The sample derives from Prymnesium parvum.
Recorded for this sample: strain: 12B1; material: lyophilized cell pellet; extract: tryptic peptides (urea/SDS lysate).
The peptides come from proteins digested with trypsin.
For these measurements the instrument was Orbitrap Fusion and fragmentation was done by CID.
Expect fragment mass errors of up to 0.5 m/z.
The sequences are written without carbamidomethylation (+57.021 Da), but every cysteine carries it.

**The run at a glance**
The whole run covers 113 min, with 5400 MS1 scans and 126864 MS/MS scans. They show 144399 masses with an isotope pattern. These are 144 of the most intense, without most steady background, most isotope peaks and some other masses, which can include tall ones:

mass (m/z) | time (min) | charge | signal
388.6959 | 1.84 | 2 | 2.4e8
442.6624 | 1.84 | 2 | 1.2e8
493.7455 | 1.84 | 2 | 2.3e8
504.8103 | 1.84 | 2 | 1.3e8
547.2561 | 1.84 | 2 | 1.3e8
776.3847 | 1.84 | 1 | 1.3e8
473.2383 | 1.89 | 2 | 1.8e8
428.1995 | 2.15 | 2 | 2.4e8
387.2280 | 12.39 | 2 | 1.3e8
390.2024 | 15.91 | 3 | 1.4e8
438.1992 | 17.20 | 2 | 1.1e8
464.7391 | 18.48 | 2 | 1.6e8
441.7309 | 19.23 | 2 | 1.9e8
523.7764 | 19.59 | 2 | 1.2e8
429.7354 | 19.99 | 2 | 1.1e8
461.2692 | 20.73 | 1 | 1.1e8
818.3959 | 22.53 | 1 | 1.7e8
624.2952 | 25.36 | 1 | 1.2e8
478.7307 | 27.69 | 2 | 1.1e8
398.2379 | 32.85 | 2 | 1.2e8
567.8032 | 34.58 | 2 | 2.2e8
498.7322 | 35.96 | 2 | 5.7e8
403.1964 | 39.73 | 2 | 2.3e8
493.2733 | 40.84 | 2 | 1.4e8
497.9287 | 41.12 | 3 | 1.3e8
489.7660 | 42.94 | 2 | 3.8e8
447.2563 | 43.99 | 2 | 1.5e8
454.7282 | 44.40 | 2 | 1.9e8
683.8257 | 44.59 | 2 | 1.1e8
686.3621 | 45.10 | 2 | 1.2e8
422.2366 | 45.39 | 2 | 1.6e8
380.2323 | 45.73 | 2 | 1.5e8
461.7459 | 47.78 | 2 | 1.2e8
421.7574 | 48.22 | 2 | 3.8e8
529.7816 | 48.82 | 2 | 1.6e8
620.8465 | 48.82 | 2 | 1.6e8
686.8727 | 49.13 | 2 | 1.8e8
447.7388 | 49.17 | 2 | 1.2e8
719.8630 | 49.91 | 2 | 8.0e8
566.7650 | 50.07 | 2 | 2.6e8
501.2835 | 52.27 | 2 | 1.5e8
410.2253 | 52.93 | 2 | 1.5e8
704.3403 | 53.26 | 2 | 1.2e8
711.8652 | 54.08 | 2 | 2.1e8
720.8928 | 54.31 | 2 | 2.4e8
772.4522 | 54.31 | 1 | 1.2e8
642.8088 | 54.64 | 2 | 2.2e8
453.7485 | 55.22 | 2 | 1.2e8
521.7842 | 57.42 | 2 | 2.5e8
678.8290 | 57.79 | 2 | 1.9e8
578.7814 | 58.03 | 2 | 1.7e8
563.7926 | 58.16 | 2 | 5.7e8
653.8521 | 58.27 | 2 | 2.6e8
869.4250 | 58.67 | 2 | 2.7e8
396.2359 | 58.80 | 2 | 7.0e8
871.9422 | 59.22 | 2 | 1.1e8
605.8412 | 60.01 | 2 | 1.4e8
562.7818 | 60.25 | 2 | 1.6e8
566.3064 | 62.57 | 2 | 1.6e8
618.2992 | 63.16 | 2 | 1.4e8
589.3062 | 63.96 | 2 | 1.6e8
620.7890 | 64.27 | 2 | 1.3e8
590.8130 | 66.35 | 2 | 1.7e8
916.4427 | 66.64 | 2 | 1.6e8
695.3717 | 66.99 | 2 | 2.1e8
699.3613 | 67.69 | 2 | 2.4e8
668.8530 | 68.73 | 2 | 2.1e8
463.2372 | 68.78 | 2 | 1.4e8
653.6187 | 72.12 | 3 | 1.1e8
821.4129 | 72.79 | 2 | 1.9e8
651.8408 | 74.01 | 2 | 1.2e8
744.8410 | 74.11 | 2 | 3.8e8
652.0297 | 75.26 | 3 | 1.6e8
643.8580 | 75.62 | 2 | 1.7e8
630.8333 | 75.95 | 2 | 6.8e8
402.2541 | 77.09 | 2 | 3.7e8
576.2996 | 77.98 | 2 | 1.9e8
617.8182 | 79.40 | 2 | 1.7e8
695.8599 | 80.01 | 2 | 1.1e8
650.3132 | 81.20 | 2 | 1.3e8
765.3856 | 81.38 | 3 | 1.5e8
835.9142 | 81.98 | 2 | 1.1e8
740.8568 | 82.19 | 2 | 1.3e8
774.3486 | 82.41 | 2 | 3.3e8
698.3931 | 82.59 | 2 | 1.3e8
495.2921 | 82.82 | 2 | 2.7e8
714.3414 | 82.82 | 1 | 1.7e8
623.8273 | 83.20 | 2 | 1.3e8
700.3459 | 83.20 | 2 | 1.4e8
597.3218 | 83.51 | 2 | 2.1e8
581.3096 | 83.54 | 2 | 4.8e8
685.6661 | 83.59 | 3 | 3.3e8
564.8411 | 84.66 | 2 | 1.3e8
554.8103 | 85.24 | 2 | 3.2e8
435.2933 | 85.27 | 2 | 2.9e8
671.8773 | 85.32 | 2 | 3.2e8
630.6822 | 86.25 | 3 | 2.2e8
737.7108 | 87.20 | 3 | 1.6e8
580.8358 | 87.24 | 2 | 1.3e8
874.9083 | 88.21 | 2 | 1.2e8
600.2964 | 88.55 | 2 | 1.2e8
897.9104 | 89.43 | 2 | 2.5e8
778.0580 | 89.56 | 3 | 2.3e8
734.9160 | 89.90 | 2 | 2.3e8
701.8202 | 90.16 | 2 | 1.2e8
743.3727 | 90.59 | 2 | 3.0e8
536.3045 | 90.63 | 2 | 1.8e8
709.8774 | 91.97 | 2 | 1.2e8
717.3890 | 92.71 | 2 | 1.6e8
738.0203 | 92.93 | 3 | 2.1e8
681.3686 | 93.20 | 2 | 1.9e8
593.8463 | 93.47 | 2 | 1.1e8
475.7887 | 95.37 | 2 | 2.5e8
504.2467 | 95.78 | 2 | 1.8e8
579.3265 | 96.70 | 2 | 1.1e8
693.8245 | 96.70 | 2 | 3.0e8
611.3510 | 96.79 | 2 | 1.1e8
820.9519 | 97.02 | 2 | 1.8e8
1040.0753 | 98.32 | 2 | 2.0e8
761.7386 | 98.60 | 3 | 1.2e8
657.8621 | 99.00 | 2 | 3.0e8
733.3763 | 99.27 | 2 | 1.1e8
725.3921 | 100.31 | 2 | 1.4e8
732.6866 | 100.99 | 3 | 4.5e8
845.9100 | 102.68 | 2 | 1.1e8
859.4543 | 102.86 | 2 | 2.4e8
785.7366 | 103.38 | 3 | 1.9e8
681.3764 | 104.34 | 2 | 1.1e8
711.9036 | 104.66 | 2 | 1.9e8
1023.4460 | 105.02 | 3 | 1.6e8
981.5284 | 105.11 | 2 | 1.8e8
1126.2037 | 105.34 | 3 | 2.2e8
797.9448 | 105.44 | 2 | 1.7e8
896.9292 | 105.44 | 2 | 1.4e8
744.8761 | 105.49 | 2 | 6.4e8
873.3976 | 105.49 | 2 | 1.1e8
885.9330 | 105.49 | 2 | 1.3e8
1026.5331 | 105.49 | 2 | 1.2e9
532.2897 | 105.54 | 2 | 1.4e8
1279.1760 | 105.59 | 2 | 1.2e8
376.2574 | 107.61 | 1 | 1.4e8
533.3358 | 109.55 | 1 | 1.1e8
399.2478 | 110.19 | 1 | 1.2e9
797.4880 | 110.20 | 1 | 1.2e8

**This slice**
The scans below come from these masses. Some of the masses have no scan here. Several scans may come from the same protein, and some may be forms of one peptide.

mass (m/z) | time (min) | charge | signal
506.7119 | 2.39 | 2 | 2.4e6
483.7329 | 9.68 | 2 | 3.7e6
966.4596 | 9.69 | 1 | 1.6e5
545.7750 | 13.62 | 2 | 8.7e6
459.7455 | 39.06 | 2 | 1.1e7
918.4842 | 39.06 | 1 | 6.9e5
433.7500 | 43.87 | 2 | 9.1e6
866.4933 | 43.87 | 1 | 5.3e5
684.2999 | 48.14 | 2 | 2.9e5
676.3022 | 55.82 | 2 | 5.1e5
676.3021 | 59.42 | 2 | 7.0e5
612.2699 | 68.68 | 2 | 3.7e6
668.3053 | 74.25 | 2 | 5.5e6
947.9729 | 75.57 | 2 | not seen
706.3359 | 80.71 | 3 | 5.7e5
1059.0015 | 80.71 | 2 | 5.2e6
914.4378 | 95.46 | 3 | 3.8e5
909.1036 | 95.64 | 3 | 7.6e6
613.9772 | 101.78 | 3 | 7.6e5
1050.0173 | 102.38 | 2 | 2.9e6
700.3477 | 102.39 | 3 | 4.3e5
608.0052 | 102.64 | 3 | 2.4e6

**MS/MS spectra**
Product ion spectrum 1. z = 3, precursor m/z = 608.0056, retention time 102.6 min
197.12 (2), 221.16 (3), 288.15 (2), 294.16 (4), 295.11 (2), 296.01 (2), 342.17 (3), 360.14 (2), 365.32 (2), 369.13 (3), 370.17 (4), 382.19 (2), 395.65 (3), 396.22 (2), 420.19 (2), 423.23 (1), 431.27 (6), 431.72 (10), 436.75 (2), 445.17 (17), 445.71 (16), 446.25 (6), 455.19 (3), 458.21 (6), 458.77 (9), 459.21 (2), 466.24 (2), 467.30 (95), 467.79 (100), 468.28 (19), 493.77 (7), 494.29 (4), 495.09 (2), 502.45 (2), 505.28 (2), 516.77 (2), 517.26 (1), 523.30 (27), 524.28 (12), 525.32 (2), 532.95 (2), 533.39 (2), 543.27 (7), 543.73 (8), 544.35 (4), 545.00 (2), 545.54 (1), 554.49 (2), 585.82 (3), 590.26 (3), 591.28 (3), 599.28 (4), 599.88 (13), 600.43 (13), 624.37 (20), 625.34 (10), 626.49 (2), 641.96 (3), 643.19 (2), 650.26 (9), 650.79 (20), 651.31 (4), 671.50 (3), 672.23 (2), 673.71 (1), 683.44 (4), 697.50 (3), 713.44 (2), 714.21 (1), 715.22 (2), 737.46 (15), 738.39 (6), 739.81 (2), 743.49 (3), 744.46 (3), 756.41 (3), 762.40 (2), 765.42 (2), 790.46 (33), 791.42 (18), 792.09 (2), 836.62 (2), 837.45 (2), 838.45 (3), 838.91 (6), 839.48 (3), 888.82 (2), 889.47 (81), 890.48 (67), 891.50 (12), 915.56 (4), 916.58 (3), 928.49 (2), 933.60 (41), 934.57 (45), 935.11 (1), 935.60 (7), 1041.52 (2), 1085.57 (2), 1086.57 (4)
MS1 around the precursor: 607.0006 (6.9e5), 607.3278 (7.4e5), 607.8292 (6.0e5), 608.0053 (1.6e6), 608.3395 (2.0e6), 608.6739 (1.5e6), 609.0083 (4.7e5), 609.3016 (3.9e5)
What each peak is:
- y2, 294.16
- y3, 365.32
- y4, 466.24
- y5, 523.30
- y6, 624.37
- y7, 737.46
- y8, 836.62
- y9, 933.60
- y9++, 467.30
- b8, 790.46
- b9, 889.47
- b9++, 445.17
- b10++, 493.77
- b11++, 543.73
- b12++, 599.88
- b13++, 650.79
- y9-H2O, 915.56
- y9-NH3++ or y9-H2O++, 458.77
- y5 isotope, 524.28
- y7 isotope, 738.39
- b8 isotope, 791.42
Matches:
1. KGTLAGDFVPVLTGTAFK | 99%
From: Elongation factor G, mitochondrial (AB1Y20_018952, A0AB34JSS2)

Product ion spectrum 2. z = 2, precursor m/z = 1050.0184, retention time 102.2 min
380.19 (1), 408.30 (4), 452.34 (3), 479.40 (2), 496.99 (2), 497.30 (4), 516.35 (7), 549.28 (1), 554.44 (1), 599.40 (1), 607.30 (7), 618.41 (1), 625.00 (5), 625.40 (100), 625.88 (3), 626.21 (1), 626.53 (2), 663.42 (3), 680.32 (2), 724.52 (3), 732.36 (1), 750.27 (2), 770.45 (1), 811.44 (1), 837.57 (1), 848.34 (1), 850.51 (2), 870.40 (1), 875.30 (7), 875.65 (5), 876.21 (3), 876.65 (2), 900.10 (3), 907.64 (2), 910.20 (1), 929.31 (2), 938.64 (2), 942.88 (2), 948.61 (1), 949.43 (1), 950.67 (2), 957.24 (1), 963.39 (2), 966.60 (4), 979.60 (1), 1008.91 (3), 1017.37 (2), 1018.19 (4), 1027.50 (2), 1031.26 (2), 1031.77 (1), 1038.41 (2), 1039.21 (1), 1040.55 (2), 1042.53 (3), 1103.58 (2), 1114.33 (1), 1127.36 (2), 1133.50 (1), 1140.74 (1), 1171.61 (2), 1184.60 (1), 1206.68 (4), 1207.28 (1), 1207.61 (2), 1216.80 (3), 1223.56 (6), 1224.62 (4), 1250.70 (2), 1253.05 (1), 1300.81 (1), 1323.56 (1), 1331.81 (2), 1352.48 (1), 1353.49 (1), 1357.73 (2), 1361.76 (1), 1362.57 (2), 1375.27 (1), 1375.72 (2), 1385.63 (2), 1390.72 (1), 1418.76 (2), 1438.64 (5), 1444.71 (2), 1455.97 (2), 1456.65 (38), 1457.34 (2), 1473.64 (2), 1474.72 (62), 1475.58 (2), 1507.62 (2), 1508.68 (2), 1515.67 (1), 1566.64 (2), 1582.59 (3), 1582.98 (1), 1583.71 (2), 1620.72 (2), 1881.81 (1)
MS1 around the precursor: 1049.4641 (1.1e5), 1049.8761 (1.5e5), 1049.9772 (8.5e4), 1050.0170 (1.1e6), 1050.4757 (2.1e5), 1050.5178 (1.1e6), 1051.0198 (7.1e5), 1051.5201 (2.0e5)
What each peak is:
- y6, 625.40
- y7, 724.52
- y9, 966.60
- y11, 1216.80
- y12, 1331.81
- b13, 1474.72
- y6-H2O, 607.30
- b13-H2O, 1456.65
- b13 isotope, 1475.58
Matches:
1. ASYTMTLDSYELVPPNVAK | 99%
From: Elongation factor G, mitochondrial (AB1Y20_018952, A0AB34JSS2)

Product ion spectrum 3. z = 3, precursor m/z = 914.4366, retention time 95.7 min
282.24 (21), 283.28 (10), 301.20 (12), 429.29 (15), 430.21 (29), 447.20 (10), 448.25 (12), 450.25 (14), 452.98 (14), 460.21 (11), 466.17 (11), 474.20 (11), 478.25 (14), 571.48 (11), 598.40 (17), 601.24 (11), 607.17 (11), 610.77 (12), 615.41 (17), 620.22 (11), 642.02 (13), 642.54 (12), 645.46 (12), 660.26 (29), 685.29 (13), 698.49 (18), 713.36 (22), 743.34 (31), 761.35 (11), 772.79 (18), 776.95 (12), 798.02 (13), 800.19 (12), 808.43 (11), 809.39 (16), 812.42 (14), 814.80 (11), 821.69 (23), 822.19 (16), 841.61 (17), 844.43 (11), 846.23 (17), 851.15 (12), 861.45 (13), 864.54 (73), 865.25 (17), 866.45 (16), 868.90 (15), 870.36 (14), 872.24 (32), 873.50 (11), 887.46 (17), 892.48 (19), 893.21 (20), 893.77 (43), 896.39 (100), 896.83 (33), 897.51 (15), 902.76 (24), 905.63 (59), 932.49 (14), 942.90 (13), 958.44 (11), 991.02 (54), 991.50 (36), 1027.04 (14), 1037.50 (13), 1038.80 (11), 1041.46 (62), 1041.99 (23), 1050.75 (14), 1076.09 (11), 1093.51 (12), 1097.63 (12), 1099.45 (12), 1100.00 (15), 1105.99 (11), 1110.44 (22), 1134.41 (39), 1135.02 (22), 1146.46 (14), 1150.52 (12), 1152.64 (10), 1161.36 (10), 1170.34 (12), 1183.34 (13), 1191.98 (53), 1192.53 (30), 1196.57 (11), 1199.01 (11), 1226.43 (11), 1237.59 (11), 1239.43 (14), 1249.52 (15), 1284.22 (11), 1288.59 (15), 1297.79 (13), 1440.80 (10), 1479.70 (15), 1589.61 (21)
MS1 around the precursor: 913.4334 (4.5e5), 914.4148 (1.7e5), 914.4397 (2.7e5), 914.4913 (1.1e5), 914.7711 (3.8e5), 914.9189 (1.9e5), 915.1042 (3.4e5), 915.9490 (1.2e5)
What each peak is:
- y4, 478.25
- y6, 620.22
- y8, 864.54
- y10, 1093.51
- y14, 1479.70
- y16++, 868.90
- y18++, 991.02
- y19++, 1041.46
- y20++, 1105.99
- y21++, 1134.41
- y22++, 1191.98
- b5, 474.20
- b7, 660.26
- b8, 761.35
- b8-H2O, 743.34
Matches:
1. GTSIDGETPM[Oxidation]TRPSSDTQPFAALAFK | 99%
From: Elongation factor G, mitochondrial (AB1Y20_018952, A0AB34JSS2)

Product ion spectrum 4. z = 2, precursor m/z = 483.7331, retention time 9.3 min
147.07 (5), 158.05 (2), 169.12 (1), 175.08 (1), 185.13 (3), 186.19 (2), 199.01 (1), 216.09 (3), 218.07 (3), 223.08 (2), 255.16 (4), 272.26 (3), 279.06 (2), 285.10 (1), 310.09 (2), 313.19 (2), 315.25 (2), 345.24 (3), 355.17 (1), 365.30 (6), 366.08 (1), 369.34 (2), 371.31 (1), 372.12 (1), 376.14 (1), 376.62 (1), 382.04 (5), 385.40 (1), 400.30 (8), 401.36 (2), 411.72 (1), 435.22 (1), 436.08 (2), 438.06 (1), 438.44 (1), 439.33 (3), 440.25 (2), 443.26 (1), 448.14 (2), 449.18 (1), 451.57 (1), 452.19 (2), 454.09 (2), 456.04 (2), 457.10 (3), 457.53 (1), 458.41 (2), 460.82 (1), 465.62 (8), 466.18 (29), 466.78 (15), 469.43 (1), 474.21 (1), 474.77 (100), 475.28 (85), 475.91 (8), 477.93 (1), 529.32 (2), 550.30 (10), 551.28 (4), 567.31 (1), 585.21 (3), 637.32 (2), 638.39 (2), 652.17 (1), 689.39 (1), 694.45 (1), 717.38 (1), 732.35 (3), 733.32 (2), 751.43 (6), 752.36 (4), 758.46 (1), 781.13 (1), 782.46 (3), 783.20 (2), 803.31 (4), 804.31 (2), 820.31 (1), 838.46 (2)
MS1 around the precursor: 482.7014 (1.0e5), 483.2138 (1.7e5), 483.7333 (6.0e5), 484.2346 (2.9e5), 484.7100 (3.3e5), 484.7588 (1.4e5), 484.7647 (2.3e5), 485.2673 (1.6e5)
What each peak is:
- y1, 147.07
- y2, 218.07
- y3, 365.30
- y5, 550.30
- y6, 637.32
- y8, 751.43
- y9, 838.46
- b2, 216.09
- b3-H2O, 255.16
- b5-NH3, 400.30
- b6-H2O, 456.04
- b6-NH3, 457.10
- b7-NH3, 585.21
- b8-NH3, 732.35
- b9-NH3, 803.31
- parent-H2O++, 474.77
- b5-NH3 isotope, 401.36
- y5 isotope, 551.28
- y8 isotope, 752.36
- b9-NH3 isotope, 804.31
Matches:
1. QSGGSGQFAK | 99%
From: Elongation factor G, mitochondrial (AB1Y20_018952, A0AB34JSS2)

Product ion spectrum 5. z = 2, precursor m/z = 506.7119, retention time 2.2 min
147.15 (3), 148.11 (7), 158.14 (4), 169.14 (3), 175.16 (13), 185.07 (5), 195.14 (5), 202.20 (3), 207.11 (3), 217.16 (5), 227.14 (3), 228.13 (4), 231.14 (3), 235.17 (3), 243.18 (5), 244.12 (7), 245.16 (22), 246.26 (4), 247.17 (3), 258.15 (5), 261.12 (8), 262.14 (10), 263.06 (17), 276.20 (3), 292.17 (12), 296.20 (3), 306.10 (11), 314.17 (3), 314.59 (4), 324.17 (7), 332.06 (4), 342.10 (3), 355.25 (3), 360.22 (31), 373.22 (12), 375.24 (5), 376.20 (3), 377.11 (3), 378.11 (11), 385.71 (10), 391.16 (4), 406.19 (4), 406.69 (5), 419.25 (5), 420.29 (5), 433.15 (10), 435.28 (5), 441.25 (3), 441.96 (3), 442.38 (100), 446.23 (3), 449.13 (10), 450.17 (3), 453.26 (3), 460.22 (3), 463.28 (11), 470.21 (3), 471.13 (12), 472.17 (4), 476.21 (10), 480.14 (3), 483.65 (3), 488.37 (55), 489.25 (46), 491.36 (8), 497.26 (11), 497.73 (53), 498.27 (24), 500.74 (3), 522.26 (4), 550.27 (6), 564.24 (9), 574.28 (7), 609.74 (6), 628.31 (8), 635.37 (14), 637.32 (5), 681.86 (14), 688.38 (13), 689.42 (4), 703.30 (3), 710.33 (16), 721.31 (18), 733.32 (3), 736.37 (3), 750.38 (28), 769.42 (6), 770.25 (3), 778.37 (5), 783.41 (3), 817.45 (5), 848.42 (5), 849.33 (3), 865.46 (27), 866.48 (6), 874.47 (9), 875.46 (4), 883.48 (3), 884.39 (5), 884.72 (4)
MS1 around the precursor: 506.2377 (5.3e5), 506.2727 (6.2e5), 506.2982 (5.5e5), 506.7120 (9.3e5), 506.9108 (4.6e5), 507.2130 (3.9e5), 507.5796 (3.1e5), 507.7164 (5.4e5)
What each peak is:
- y1, 148.11
- y2, 263.06
- y3, 378.11
- y4, 449.13
- y5, 550.27
- y7, 721.31
- b2, 292.17
- b4, 463.28
- b5, 564.24
- b6, 635.37
- b7, 750.38
- b8, 865.46
- y2-H2O, 245.16
- y7-H2O, 703.30
- b4-NH3, 446.23
- b7-NH3, 733.32
- b8-NH3, 848.42
- parent-H2O++, 497.73
- y4 isotope, 450.17
- b8 isotope, 866.48
Matches:
1. YKGNTADDE | 99%
From: Elongation factor G, mitochondrial (AB1Y20_018952, A0AB34JSS2)

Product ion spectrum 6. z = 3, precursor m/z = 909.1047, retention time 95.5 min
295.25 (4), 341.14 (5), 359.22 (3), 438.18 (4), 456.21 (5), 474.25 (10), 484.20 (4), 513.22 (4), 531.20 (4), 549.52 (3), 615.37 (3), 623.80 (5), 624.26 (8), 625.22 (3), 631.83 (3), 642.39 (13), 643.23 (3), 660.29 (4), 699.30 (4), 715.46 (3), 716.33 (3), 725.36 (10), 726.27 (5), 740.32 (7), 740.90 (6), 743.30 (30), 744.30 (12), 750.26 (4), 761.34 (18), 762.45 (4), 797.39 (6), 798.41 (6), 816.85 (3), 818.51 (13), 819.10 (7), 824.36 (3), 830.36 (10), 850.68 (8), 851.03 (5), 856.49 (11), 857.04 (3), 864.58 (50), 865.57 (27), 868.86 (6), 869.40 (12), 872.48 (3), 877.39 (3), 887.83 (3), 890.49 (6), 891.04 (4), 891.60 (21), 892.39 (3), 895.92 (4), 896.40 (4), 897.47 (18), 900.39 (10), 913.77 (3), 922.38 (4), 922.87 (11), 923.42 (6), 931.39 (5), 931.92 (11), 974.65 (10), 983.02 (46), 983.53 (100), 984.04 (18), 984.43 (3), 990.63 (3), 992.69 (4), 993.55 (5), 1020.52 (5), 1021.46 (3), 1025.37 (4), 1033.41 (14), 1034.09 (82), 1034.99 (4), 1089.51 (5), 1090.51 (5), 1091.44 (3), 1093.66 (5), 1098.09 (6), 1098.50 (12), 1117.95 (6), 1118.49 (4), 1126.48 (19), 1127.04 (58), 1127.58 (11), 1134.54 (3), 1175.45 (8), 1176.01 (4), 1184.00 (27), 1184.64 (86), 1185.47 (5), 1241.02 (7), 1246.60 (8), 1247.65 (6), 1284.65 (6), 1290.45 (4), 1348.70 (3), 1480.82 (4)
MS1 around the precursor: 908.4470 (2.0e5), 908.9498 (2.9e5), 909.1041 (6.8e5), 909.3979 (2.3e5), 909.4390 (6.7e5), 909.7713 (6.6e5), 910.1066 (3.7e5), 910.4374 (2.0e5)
Against scan 3, this peptide measures about 16.00 Da lighter. Shared peaks include that scan's b5, b7, b8, y8, y10 and y16++. Moved by the same mass, divided by the ion's charge: that scan's y18++ to 983.02, y19++ to 1033.41, y22++ to 1184.00.
What each peak is:
- y8, 864.58
- y9, 992.69
- y10, 1093.66
- y15++, 818.51
- y16++, 869.40
- y18++, 983.02
- y19++, 1033.41
- y20++, 1098.50
- y21++, 1127.04
- y22++, 1184.00
- y24+++, 856.49
- b4, 359.22
- b5, 474.25
- b6, 531.20
- b7, 660.29
- b8, 761.34
- b12, 1246.60
- b16++, 816.85
- b18++, 931.39
- b4-H2O, 341.14
- b5-H2O, 456.21
- b6-H2O, 513.22
- b7-H2O, 642.39
- b8-H2O, 743.30
- a9, 830.36
- b18-NH3++ or b18-H2O++, 922.87
- b7-H2O isotope, 643.23
- b8-H2O isotope, 744.30
- b8 isotope, 762.45
- y8 isotope, 865.57
- b12 isotope, 1247.65
Matches:
1. GTSIDGETPMTRPSSDTQPFAALAFK | 99%
From: Elongation factor G, mitochondrial (AB1Y20_018952, A0AB34JSS2)

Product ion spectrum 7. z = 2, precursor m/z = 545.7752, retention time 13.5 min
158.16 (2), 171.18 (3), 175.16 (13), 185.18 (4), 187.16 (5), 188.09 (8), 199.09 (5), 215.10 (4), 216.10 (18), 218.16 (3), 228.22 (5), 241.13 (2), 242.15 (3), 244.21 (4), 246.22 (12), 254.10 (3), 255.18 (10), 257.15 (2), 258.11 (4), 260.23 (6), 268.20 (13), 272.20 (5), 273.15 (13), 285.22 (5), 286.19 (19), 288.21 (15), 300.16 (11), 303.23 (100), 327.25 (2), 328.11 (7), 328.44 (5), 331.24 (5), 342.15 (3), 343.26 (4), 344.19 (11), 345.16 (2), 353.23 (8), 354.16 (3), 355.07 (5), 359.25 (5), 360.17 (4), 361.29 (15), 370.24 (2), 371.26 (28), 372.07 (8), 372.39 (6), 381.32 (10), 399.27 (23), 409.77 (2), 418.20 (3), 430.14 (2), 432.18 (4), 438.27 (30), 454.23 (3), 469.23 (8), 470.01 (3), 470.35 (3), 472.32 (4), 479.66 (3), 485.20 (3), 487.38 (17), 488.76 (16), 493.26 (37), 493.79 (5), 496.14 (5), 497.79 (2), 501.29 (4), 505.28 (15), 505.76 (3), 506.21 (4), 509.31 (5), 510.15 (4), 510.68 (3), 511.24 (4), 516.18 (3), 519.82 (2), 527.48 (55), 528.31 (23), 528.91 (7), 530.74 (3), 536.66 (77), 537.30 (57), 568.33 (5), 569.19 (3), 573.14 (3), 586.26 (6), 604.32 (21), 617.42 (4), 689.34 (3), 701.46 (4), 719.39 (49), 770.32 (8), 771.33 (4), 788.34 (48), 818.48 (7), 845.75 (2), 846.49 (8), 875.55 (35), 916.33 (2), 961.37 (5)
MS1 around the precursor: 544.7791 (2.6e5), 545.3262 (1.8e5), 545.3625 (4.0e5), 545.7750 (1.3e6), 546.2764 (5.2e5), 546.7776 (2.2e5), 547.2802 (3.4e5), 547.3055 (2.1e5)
What each peak is:
- y1, 175.16
- y2, 303.23
- y3, 418.20
- y4, 505.28
- y5, 604.32
- y6, 719.39
- y7, 818.48
- y8, 875.55
- y8++, 438.27
- y9++, 488.76
- b2, 216.10
- b3, 273.15
- b8, 788.34
- y2-H2O, 285.22
- y2-NH3, 286.19
- y6-H2O, 701.46
- b2-NH3, 199.09
- b3-H2O, 255.18
- b5-H2O, 469.23
- b6-H2O, 568.33
- b8-H2O, 770.32
- a2, 188.09
- a4, 344.19
- b5 or y4-H2O, 487.38
- parent-H2O++, 536.66
Matches:
1. NTGVDVSDKR | 99%
From: Elongation factor G, mitochondrial (AB1Y20_018952, A0AB34JSS2)

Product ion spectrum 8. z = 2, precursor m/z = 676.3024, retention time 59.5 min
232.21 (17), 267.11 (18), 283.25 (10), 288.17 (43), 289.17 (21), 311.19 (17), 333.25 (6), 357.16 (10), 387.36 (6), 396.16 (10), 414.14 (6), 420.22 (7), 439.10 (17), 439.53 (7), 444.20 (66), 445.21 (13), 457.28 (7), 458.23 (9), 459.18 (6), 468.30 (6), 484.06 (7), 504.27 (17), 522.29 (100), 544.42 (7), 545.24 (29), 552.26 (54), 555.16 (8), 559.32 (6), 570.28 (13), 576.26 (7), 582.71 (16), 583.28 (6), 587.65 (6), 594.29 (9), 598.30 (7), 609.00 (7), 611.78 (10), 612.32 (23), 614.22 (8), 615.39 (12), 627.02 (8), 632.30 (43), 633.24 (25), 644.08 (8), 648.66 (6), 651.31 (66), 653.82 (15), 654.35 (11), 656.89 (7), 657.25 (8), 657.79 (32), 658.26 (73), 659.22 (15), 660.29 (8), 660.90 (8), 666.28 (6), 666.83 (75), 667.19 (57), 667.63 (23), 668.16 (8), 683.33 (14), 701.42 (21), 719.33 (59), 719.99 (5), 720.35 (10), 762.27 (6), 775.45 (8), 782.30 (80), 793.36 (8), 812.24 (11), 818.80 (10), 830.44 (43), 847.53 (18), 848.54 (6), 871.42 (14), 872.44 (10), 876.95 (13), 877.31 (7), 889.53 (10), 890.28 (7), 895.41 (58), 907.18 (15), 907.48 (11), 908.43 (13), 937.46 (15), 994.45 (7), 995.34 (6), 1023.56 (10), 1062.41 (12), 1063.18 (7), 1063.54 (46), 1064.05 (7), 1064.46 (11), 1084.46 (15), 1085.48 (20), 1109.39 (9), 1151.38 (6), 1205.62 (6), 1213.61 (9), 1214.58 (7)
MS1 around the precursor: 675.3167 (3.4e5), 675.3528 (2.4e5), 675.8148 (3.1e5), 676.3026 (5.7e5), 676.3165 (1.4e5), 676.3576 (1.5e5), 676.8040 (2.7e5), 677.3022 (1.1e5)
What each peak is:
- y4, 522.29
- y5, 651.31
- y6, 782.30
- y7, 895.41
- y8, 1023.56
- y10++, 576.26
- y11++, 611.78
- b5, 457.28
- b6, 570.28
- b7, 701.42
- b8, 830.44
- y4-H2O, 504.27
- b4-H2O, 311.19
- b6-H2O, 552.26
- b7-H2O, 683.33
- parent-H2O++, 666.83
Matches:
1. EAGAQLMEPM[Oxidation]MK | 55%
2. EAGAQLMEPMM[Oxidation]K | 40%
These differ only in where the modification sits.
From: Elongation factor G, mitochondrial (AB1Y20_018952, A0AB34JSS2)

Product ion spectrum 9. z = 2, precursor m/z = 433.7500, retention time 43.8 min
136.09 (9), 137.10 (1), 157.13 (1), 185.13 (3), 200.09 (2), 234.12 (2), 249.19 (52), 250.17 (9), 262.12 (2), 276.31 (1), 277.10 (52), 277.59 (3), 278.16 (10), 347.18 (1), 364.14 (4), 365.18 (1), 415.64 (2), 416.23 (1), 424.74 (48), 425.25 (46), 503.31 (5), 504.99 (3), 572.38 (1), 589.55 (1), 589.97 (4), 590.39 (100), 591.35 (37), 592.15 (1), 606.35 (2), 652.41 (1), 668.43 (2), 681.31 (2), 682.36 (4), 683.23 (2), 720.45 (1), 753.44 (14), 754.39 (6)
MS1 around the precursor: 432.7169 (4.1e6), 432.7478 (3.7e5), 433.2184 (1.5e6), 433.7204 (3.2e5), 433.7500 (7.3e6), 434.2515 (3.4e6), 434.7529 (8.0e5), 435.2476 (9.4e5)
What each peak is:
- y2, 234.12
- y5, 503.31
- y6, 590.39
- y7, 753.44
- b2, 277.10
- b3, 364.14
- a2, 249.19
- parent-H2O++, 424.74
- imm Y, 136.09
- b3 isotope, 365.18
- y6 isotope, 591.35
- y7 isotope, 754.39
Matches:
1. IYSGVLSK | 99%
From: Elongation factor G, mitochondrial (AB1Y20_018952, A0AB34JSS2)

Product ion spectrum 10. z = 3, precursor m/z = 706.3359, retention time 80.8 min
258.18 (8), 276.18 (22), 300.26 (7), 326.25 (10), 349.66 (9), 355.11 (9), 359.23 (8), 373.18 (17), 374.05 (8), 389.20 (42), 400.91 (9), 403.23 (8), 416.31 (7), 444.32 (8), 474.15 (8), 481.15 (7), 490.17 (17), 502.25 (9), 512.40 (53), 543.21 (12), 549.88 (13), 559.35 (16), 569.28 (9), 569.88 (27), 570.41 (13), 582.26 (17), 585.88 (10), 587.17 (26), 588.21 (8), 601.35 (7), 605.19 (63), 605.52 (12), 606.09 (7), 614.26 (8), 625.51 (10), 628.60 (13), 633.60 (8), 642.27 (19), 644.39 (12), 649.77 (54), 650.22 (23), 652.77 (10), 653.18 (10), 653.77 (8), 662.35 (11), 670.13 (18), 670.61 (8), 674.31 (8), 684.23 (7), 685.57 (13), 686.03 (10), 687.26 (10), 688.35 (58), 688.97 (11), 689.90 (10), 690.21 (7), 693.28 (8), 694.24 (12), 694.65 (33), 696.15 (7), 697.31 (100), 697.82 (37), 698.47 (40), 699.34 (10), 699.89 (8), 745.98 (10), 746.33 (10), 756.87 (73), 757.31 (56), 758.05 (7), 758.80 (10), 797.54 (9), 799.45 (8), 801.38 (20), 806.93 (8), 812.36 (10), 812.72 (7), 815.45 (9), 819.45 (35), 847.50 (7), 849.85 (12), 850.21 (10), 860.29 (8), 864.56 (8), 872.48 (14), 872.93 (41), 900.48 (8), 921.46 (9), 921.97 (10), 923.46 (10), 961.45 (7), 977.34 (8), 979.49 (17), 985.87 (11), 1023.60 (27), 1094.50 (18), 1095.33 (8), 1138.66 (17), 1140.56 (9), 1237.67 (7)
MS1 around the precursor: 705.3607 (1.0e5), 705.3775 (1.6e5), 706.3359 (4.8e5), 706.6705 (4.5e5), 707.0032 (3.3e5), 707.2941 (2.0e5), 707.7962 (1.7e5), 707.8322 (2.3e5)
What each peak is:
- y2, 276.18
- y3, 389.20
- y4, 502.25
- y5, 601.35
- y6, 698.47
- y9, 1023.60
- y9++, 512.40
- y10, 1138.66
- y10++, 569.88
- y11++, 649.77
- y13++, 756.87
- y15++, 849.85
- y16++, 900.48
- b6, 605.19
- b8, 819.45
- b9, 979.49
- b9++, 490.17
- b10, 1094.50
- b14++, 758.80
- b17++, 921.46
- y2-H2O, 258.18
- b7-H2O, 688.35
- b8-H2O, 801.38
- b9-H2O, 961.45
- b9-H2O++, 481.15
- b12-H2O++, 644.39
- b15-H2O++, 799.45
- y6 isotope, 699.34
- b10 isotope, 1095.33
Matches:
1. DTTTGETLCDPNNPVILEK | 99%
From: Elongation factor G, mitochondrial (AB1Y20_018952, A0AB34JSS2)

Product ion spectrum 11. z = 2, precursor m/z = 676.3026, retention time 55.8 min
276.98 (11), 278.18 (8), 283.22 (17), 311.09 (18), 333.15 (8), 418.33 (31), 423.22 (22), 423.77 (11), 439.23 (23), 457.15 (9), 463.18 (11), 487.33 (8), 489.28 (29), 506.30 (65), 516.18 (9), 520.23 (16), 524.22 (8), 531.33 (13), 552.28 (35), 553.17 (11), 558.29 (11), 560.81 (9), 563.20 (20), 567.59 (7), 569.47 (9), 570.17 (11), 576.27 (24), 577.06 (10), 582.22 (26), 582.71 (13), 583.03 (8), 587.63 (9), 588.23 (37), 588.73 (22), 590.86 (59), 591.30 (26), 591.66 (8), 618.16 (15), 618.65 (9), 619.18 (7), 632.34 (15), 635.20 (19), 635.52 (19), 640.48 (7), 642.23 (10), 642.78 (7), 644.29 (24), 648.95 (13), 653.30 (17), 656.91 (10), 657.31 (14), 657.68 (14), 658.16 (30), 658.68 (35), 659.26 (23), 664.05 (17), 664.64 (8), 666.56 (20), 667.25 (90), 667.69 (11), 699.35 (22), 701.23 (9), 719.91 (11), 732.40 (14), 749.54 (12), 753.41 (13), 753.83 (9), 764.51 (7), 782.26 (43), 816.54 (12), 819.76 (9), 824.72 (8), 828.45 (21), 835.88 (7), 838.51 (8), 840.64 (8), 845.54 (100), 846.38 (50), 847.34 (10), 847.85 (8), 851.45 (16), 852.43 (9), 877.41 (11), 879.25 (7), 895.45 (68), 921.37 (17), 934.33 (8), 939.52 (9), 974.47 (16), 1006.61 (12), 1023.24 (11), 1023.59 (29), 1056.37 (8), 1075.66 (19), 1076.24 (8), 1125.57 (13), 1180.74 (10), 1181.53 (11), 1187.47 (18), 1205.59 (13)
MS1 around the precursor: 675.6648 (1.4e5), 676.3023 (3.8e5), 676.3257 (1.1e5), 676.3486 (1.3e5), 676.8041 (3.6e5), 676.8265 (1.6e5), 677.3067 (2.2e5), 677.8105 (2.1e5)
What each peak is:
- y2, 278.18
- y4, 506.30
- y5, 635.20
- y6, 782.26
- y7, 895.45
- y8, 1023.59
- y10++, 576.27
- b5, 457.15
- y4-NH3, 489.28
- y7-H2O, 877.41
- b4-H2O, 311.09
- b5-H2O, 439.23
- b6-H2O, 552.28
- b7-H2O, 699.35
- b10-H2O, 1056.37
- b11 or y11-NH3, 1205.59
- parent-H2O++, 667.25
- b6-H2O isotope, 553.17
Matches:
1. EAGAQLM[Oxidation]EPMMK | 99%
From: Elongation factor G, mitochondrial (AB1Y20_018952, A0AB34JSS2)

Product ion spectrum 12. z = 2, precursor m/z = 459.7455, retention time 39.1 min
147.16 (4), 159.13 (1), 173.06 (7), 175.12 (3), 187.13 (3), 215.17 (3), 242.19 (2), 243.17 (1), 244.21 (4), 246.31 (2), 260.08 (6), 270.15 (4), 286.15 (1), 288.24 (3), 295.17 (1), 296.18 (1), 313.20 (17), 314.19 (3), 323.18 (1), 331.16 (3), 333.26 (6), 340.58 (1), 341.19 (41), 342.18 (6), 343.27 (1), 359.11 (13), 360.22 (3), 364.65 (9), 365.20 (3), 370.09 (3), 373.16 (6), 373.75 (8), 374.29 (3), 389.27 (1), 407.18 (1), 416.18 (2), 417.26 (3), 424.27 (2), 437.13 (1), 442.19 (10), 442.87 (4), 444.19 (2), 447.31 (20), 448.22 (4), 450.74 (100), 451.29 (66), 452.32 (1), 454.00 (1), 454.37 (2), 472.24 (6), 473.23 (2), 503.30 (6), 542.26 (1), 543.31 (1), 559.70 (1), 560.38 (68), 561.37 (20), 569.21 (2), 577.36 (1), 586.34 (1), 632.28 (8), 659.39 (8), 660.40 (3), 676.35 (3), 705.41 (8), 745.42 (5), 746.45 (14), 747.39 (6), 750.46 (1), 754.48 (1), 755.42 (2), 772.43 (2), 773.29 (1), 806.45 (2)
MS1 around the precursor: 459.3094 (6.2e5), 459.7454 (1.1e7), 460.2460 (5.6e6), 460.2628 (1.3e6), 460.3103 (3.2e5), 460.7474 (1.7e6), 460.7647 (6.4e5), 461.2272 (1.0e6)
What each peak is:
- y1, 147.16
- y3, 333.26
- y4, 447.31
- y5, 560.38
- y6, 659.39
- y7, 746.45
- y7++, 373.75
- b2, 173.06
- b3, 260.08
- b4, 359.11
- b5, 472.24
- b8, 772.43
- y7-H2O++, 364.65
- b4-H2O, 341.19
- a4, 331.16
- parent-H2O++, 450.74
- b4 isotope, 360.22
- y4 isotope, 448.22
- b5 isotope, 473.23
- y5 isotope, 561.37
- y6 isotope, 660.40
- y7 isotope, 747.39
- b8 isotope, 773.29
Matches:
1. GDSVLNSVK | 99%
From: Elongation factor G, mitochondrial (AB1Y20_018952, A0AB34JSS2)

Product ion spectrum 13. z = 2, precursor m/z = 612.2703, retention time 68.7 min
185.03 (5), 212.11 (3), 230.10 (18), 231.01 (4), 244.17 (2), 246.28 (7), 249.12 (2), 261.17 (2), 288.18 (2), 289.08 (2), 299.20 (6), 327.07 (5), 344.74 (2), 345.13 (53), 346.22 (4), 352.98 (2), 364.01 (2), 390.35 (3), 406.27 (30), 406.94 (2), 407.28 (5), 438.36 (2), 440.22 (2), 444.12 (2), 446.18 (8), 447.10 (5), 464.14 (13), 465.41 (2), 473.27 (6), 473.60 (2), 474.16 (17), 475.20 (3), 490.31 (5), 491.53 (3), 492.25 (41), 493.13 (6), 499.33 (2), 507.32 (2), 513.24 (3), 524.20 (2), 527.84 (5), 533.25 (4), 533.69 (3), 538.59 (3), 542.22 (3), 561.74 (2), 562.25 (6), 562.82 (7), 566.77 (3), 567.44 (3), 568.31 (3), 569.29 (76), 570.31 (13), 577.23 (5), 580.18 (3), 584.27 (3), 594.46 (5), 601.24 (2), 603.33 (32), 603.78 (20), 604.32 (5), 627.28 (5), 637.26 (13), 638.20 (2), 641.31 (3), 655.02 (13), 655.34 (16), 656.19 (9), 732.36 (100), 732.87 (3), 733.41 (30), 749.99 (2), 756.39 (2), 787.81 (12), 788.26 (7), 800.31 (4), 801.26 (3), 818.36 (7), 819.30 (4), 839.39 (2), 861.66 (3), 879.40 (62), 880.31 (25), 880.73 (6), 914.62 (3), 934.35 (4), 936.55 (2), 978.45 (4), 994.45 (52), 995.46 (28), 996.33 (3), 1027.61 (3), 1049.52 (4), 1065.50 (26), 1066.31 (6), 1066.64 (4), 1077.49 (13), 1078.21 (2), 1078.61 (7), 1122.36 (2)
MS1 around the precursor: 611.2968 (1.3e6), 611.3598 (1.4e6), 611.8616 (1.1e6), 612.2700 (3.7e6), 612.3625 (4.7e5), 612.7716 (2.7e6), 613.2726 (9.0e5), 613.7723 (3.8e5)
What each peak is:
- y2, 246.28
- y3, 406.27
- y4, 569.29
- y5, 732.36
- y6, 879.40
- y7, 994.45
- y8, 1065.50
- b3, 230.10
- b4, 345.13
- b5, 492.25
- b6, 655.34
- b7, 818.36
- b8, 978.45
- b9, 1077.49
- b3-H2O, 212.11
- b4-H2O, 327.07
- b5-H2O, 474.16
- b6-H2O, 637.26
- b7-H2O, 800.31
- a5, 464.14
- parent-H2O++, 603.33
- b5-H2O isotope, 475.20
- b5 isotope, 493.13
- y4 isotope, 570.31
- b6-H2O isotope, 638.20
- b7 isotope, 819.30
- y6 isotope, 880.31
- y7 isotope, 995.46
- y8 isotope, 1066.31
Matches:
1. TGADFYYCVK | 99%
From: Elongation factor G, mitochondrial (AB1Y20_018952, A0AB34JSS2)

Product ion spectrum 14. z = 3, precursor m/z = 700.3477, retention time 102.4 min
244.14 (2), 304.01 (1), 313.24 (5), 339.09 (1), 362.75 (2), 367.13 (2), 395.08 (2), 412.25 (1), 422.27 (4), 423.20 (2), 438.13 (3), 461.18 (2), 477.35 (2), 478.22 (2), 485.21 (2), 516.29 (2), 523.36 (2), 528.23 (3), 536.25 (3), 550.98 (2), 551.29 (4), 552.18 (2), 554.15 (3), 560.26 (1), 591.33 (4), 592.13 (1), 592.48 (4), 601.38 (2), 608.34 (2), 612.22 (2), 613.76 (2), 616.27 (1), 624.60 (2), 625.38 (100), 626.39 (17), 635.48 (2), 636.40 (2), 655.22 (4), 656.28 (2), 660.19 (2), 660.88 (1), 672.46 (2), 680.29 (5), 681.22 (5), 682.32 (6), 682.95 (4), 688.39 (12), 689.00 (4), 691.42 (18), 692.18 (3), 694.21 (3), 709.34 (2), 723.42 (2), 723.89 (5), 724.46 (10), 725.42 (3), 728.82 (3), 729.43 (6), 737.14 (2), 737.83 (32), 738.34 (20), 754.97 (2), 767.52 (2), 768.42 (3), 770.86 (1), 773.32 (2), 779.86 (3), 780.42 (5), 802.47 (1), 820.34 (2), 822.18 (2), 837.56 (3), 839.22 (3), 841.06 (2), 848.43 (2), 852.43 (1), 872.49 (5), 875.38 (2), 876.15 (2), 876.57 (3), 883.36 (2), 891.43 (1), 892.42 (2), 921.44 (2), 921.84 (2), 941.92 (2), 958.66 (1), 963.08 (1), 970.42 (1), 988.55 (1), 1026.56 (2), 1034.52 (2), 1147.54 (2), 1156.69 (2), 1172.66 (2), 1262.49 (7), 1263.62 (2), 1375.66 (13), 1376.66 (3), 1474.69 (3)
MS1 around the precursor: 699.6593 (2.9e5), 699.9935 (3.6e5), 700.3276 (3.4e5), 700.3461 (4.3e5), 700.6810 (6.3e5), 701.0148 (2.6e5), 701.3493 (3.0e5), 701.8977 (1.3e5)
Same neutral mass as scan 2, in a different charge state and at about the same time. Shared peaks include scan 2's b13, y6 and y7.
What each peak is:
- y5, 528.23
- y6, 625.38
- y6++, 313.24
- y7, 724.46
- y8, 837.56
- b5, 554.15
- b6, 655.22
- b7, 768.42
- b11, 1262.49
- b12, 1375.66
- b12++, 688.39
- b13, 1474.69
- b13++, 737.83
- b5-H2O, 536.25
- b13-H2O++, 728.82
- y6 isotope, 626.39
- b6 isotope, 656.28
- y7 isotope, 725.42
- b11 isotope, 1263.62
- b12 isotope, 1376.66
Matches:
1. ASYTMTLDSYELVPPNVAK | 99%
From: Elongation factor G, mitochondrial (AB1Y20_018952, A0AB34JSS2)

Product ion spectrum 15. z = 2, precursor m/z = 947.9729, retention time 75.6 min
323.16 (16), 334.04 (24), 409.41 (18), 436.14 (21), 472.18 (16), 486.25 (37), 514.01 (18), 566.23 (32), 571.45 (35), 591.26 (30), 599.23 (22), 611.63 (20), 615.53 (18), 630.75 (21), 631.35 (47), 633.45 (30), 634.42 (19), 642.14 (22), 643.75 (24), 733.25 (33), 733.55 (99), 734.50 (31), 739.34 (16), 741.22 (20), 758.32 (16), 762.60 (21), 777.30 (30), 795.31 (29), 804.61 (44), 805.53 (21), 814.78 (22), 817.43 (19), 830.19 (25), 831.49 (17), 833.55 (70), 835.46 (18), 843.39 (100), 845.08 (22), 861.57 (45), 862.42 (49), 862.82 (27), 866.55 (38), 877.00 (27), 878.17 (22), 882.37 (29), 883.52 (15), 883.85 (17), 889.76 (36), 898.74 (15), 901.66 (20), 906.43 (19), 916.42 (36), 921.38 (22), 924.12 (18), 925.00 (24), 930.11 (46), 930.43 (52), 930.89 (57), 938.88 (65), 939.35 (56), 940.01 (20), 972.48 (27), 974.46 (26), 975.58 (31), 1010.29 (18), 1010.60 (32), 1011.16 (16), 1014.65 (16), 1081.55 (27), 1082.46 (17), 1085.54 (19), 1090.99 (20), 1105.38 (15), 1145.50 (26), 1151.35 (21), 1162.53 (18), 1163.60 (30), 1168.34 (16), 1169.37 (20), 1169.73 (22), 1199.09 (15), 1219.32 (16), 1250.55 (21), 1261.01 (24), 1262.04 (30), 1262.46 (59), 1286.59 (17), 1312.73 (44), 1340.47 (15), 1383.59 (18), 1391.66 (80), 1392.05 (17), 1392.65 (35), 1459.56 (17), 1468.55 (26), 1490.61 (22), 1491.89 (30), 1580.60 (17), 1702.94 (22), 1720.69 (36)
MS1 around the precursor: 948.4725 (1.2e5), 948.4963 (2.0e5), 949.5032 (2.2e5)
What each peak is:
- y3, 409.41
- y6, 733.55
- y7, 804.61
- y8, 861.57
- y9, 974.46
- y11, 1262.46
- y12, 1391.66
- y13, 1490.61
- b5, 633.45
- b7, 921.38
- b10, 1162.53
- b15, 1720.69
- y10-NH3, 1085.54
- b4-H2O, 486.25
- b10-NH3, 1145.50
- b15-H2O, 1702.94
- parent-H2O++, 938.88
- y6 isotope, 734.50
- y7 isotope, 805.53
Matches:
1. EFKVECQIGAPQVAYR | 99%
From: Elongation factor G, mitochondrial (AB1Y20_018952, A0AB34JSS2)

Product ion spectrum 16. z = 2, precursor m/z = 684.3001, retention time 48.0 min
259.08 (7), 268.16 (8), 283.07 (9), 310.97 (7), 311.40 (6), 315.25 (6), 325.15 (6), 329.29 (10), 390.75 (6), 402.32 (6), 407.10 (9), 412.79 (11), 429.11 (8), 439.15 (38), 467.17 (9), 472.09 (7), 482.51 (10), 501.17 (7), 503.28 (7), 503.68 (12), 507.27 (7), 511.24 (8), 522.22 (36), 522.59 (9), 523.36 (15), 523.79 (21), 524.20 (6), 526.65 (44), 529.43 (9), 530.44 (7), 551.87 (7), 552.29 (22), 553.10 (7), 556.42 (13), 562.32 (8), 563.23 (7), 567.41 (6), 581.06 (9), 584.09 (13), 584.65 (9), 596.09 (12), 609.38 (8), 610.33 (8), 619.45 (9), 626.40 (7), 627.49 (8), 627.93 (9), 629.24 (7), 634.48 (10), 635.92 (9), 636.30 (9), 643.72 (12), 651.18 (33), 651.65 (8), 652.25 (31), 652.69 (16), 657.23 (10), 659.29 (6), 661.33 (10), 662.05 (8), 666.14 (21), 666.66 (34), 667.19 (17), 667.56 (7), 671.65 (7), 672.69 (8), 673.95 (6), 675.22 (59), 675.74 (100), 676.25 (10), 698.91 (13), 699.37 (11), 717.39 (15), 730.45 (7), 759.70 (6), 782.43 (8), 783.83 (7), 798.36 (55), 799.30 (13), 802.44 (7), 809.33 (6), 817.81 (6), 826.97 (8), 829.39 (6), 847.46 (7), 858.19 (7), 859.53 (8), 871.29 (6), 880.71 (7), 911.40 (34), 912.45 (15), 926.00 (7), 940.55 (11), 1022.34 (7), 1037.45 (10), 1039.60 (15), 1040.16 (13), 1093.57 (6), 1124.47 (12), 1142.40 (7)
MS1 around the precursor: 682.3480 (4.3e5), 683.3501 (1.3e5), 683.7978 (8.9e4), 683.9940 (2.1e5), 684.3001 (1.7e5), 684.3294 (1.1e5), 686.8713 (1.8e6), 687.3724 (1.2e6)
Relative to scan 11, this peptide measures about 16.00 Da heavier. Moved by the same mass: scan 11's y4 to 522.22, y5 to 651.18, y6 to 798.36, y7 to 911.40, y8 to 1039.60.
What each peak is:
- y4, 522.22
- y5, 651.18
- y6, 798.36
- y7, 911.40
- y8, 1039.60
- b4, 329.29
- b7, 717.39
- y3-H2O, 407.10
- y9-NH3, 1093.57
- b5-H2O, 439.15
- b6-H2O, 552.29
- b7-H2O, 699.37
- b8-NH3, 829.39
- parent-H2O++, 675.74
- b6-H2O isotope, 553.10
- y6 isotope, 799.30
- y7 isotope, 912.45
Matches:
1. EAGAQLM[Oxidation]EPMM[Oxidation]K | 55%
2. EAGAQLM[Oxidation]EPM[Oxidation]MK | 40%
These differ only in where the modification sits.
From: Elongation factor G, mitochondrial (AB1Y20_018952, A0AB34JSS2)

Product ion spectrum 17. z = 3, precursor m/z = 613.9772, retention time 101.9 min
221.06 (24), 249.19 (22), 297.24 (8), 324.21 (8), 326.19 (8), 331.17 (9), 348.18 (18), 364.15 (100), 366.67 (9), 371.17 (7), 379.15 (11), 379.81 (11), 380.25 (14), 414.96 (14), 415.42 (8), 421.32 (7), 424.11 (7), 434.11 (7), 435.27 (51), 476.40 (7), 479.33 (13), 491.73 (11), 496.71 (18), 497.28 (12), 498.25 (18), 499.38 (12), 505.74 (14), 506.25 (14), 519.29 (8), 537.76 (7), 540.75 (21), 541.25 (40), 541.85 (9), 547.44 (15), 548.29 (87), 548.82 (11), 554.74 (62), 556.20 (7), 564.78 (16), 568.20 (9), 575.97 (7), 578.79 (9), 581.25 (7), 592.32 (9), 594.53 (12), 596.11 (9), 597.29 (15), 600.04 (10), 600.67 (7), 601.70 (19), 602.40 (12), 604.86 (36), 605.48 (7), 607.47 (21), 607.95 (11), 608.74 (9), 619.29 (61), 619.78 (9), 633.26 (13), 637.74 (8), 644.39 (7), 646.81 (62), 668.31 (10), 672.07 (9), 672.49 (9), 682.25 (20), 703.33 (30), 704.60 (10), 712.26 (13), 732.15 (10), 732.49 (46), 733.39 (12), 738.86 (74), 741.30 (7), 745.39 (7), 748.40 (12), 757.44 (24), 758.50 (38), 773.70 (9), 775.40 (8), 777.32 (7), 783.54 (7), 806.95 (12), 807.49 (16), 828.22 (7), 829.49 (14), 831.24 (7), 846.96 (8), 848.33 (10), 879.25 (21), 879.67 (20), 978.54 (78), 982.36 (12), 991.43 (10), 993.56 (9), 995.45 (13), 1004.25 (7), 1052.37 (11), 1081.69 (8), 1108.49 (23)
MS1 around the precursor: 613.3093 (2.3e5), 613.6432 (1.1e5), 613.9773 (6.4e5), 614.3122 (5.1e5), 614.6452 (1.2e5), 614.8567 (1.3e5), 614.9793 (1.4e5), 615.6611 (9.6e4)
What each peak is:
- y3, 364.15
- y4, 435.27
- y5, 548.29
- y6, 619.29
- y7, 732.49
- y12++, 594.53
- b10, 995.45
- b10++, 498.25
- b11, 1108.49
- b11++, 554.74
- b13++, 646.81
- b14++, 703.33
- b15++, 738.86
- b16-H2O++, 758.50
- y7 isotope, 733.39
Matches:
1. TDIDHAVAGDIIAIAGCK | 90%
From: Elongation factor G, mitochondrial (AB1Y20_018952, A0AB34JSS2)

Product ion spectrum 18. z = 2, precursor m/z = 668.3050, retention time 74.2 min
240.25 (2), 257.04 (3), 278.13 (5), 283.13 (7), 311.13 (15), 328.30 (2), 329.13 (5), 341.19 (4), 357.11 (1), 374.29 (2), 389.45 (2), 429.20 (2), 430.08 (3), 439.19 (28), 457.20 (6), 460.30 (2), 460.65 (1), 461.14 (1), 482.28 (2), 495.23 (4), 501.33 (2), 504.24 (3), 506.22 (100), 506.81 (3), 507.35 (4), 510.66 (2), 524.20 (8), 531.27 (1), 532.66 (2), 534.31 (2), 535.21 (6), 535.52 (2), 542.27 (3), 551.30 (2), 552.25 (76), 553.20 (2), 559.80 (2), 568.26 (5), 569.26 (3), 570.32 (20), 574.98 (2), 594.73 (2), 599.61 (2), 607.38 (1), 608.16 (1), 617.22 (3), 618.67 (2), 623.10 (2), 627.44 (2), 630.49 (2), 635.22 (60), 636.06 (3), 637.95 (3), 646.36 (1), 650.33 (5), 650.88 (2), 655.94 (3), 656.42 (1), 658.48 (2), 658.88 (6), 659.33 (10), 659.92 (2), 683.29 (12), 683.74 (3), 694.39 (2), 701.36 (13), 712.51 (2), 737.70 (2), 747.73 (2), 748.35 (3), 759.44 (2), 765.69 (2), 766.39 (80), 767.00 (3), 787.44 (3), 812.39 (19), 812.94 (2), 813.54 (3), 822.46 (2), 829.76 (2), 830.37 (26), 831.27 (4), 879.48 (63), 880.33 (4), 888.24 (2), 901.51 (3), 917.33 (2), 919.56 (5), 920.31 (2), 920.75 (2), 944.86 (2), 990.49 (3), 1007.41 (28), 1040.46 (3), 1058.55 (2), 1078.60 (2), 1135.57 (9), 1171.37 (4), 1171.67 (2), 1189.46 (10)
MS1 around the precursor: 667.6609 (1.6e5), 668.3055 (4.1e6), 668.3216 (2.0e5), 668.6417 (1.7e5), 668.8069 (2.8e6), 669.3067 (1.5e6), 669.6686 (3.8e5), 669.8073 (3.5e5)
Against scan 11, the neutral mass is about 16.00 Da lighter. The peaks in common include that scan's b5, y2, y4 and y5. Moved by the same mass, divided by the ion's charge: that scan's y6 to 766.39, y7 to 879.48, y8 to 1007.41, y10++ to 568.26.
What each peak is:
- y2, 278.13
- y4, 506.22
- y5, 635.22
- y6, 766.39
- y7, 879.48
- y8, 1007.41
- y8++, 504.24
- y10, 1135.57
- y10++, 568.26
- b4, 329.13
- b5, 457.20
- b6, 570.32
- b7, 701.36
- b8, 830.37
- b11, 1189.46
- y5-H2O, 617.22
- y6-H2O, 748.35
- y8-NH3, 990.49
- b4-H2O, 311.13
- b5-H2O, 439.19
- b6-H2O, 552.25
- b7-H2O, 683.29
- b8-H2O, 812.39
- b10-H2O, 1040.46
- a6, 542.27
- parent-H2O++, 659.33
- y5 isotope, 636.06
- b8 isotope, 831.27
- y7 isotope, 880.33
Matches:
1. EAGAQLMEPMMK | 99%
From: Elongation factor G, mitochondrial (AB1Y20_018952, A0AB34JSS2)

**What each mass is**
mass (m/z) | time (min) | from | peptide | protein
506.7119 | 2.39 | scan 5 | YKGNTADDE | Elongation factor G, mitochondrial (A0AB34JSS2)
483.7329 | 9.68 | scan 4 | QSGGSGQFAK | Elongation factor G, mitochondrial (A0AB34JSS2)
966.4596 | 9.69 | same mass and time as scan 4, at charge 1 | QSGGSGQFAK | Elongation factor G, mitochondrial (A0AB34JSS2)
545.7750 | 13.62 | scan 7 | NTGVDVSDKR | Elongation factor G, mitochondrial (A0AB34JSS2)
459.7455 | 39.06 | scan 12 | GDSVLNSVK | Elongation factor G, mitochondrial (A0AB34JSS2)
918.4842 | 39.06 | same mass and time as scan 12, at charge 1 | GDSVLNSVK | Elongation factor G, mitochondrial (A0AB34JSS2)
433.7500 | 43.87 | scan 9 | IYSGVLSK | Elongation factor G, mitochondrial (A0AB34JSS2)
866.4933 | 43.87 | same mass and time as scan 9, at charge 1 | IYSGVLSK | Elongation factor G, mitochondrial (A0AB34JSS2)
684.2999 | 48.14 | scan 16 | EAGAQLM[Oxidation]EPMM[Oxidation]K (site uncertain) | Elongation factor G, mitochondrial (A0AB34JSS2)
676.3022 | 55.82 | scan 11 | EAGAQLM[Oxidation]EPMMK | Elongation factor G, mitochondrial (A0AB34JSS2)
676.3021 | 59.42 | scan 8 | EAGAQLMEPM[Oxidation]MK (site uncertain) | Elongation factor G, mitochondrial (A0AB34JSS2)
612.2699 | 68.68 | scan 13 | TGADFYYCVK | Elongation factor G, mitochondrial (A0AB34JSS2)
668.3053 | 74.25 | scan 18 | EAGAQLMEPMMK | Elongation factor G, mitochondrial (A0AB34JSS2)
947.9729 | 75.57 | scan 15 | EFKVECQIGAPQVAYR | Elongation factor G, mitochondrial (A0AB34JSS2)
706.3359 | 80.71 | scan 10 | DTTTGETLCDPNNPVILEK | Elongation factor G, mitochondrial (A0AB34JSS2)
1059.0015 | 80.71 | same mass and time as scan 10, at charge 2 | DTTTGETLCDPNNPVILEK | Elongation factor G, mitochondrial (A0AB34JSS2)
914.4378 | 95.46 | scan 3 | GTSIDGETPM[Oxidation]TRPSSDTQPFAALAFK | Elongation factor G, mitochondrial (A0AB34JSS2)
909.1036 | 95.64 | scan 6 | GTSIDGETPMTRPSSDTQPFAALAFK | Elongation factor G, mitochondrial (A0AB34JSS2)
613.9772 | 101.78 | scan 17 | TDIDHAVAGDIIAIAGCK | Elongation factor G, mitochondrial (A0AB34JSS2)
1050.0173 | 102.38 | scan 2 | ASYTMTLDSYELVPPNVAK | Elongation factor G, mitochondrial (A0AB34JSS2)
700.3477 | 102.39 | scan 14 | ASYTMTLDSYELVPPNVAK | Elongation factor G, mitochondrial (A0AB34JSS2)
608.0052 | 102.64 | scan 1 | KGTLAGDFVPVLTGTAFK | Elongation factor G, mitochondrial (A0AB34JSS2)

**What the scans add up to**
- Scans 1, 2, 3, 4, 5, 6, 7, 8, 9, 10, 11, 12, 13, 14, 15, 16, 17 and 18: 13 peptides of Elongation factor G, mitochondrial (AB1Y20_018952, A0AB34JSS2). These scans cover residues 31-40, 177-186, 284-301, 327-352, 367-383, 401-437, 505-520, 536-545, 636-647, 707-725 and 731-739 of its 739 residues.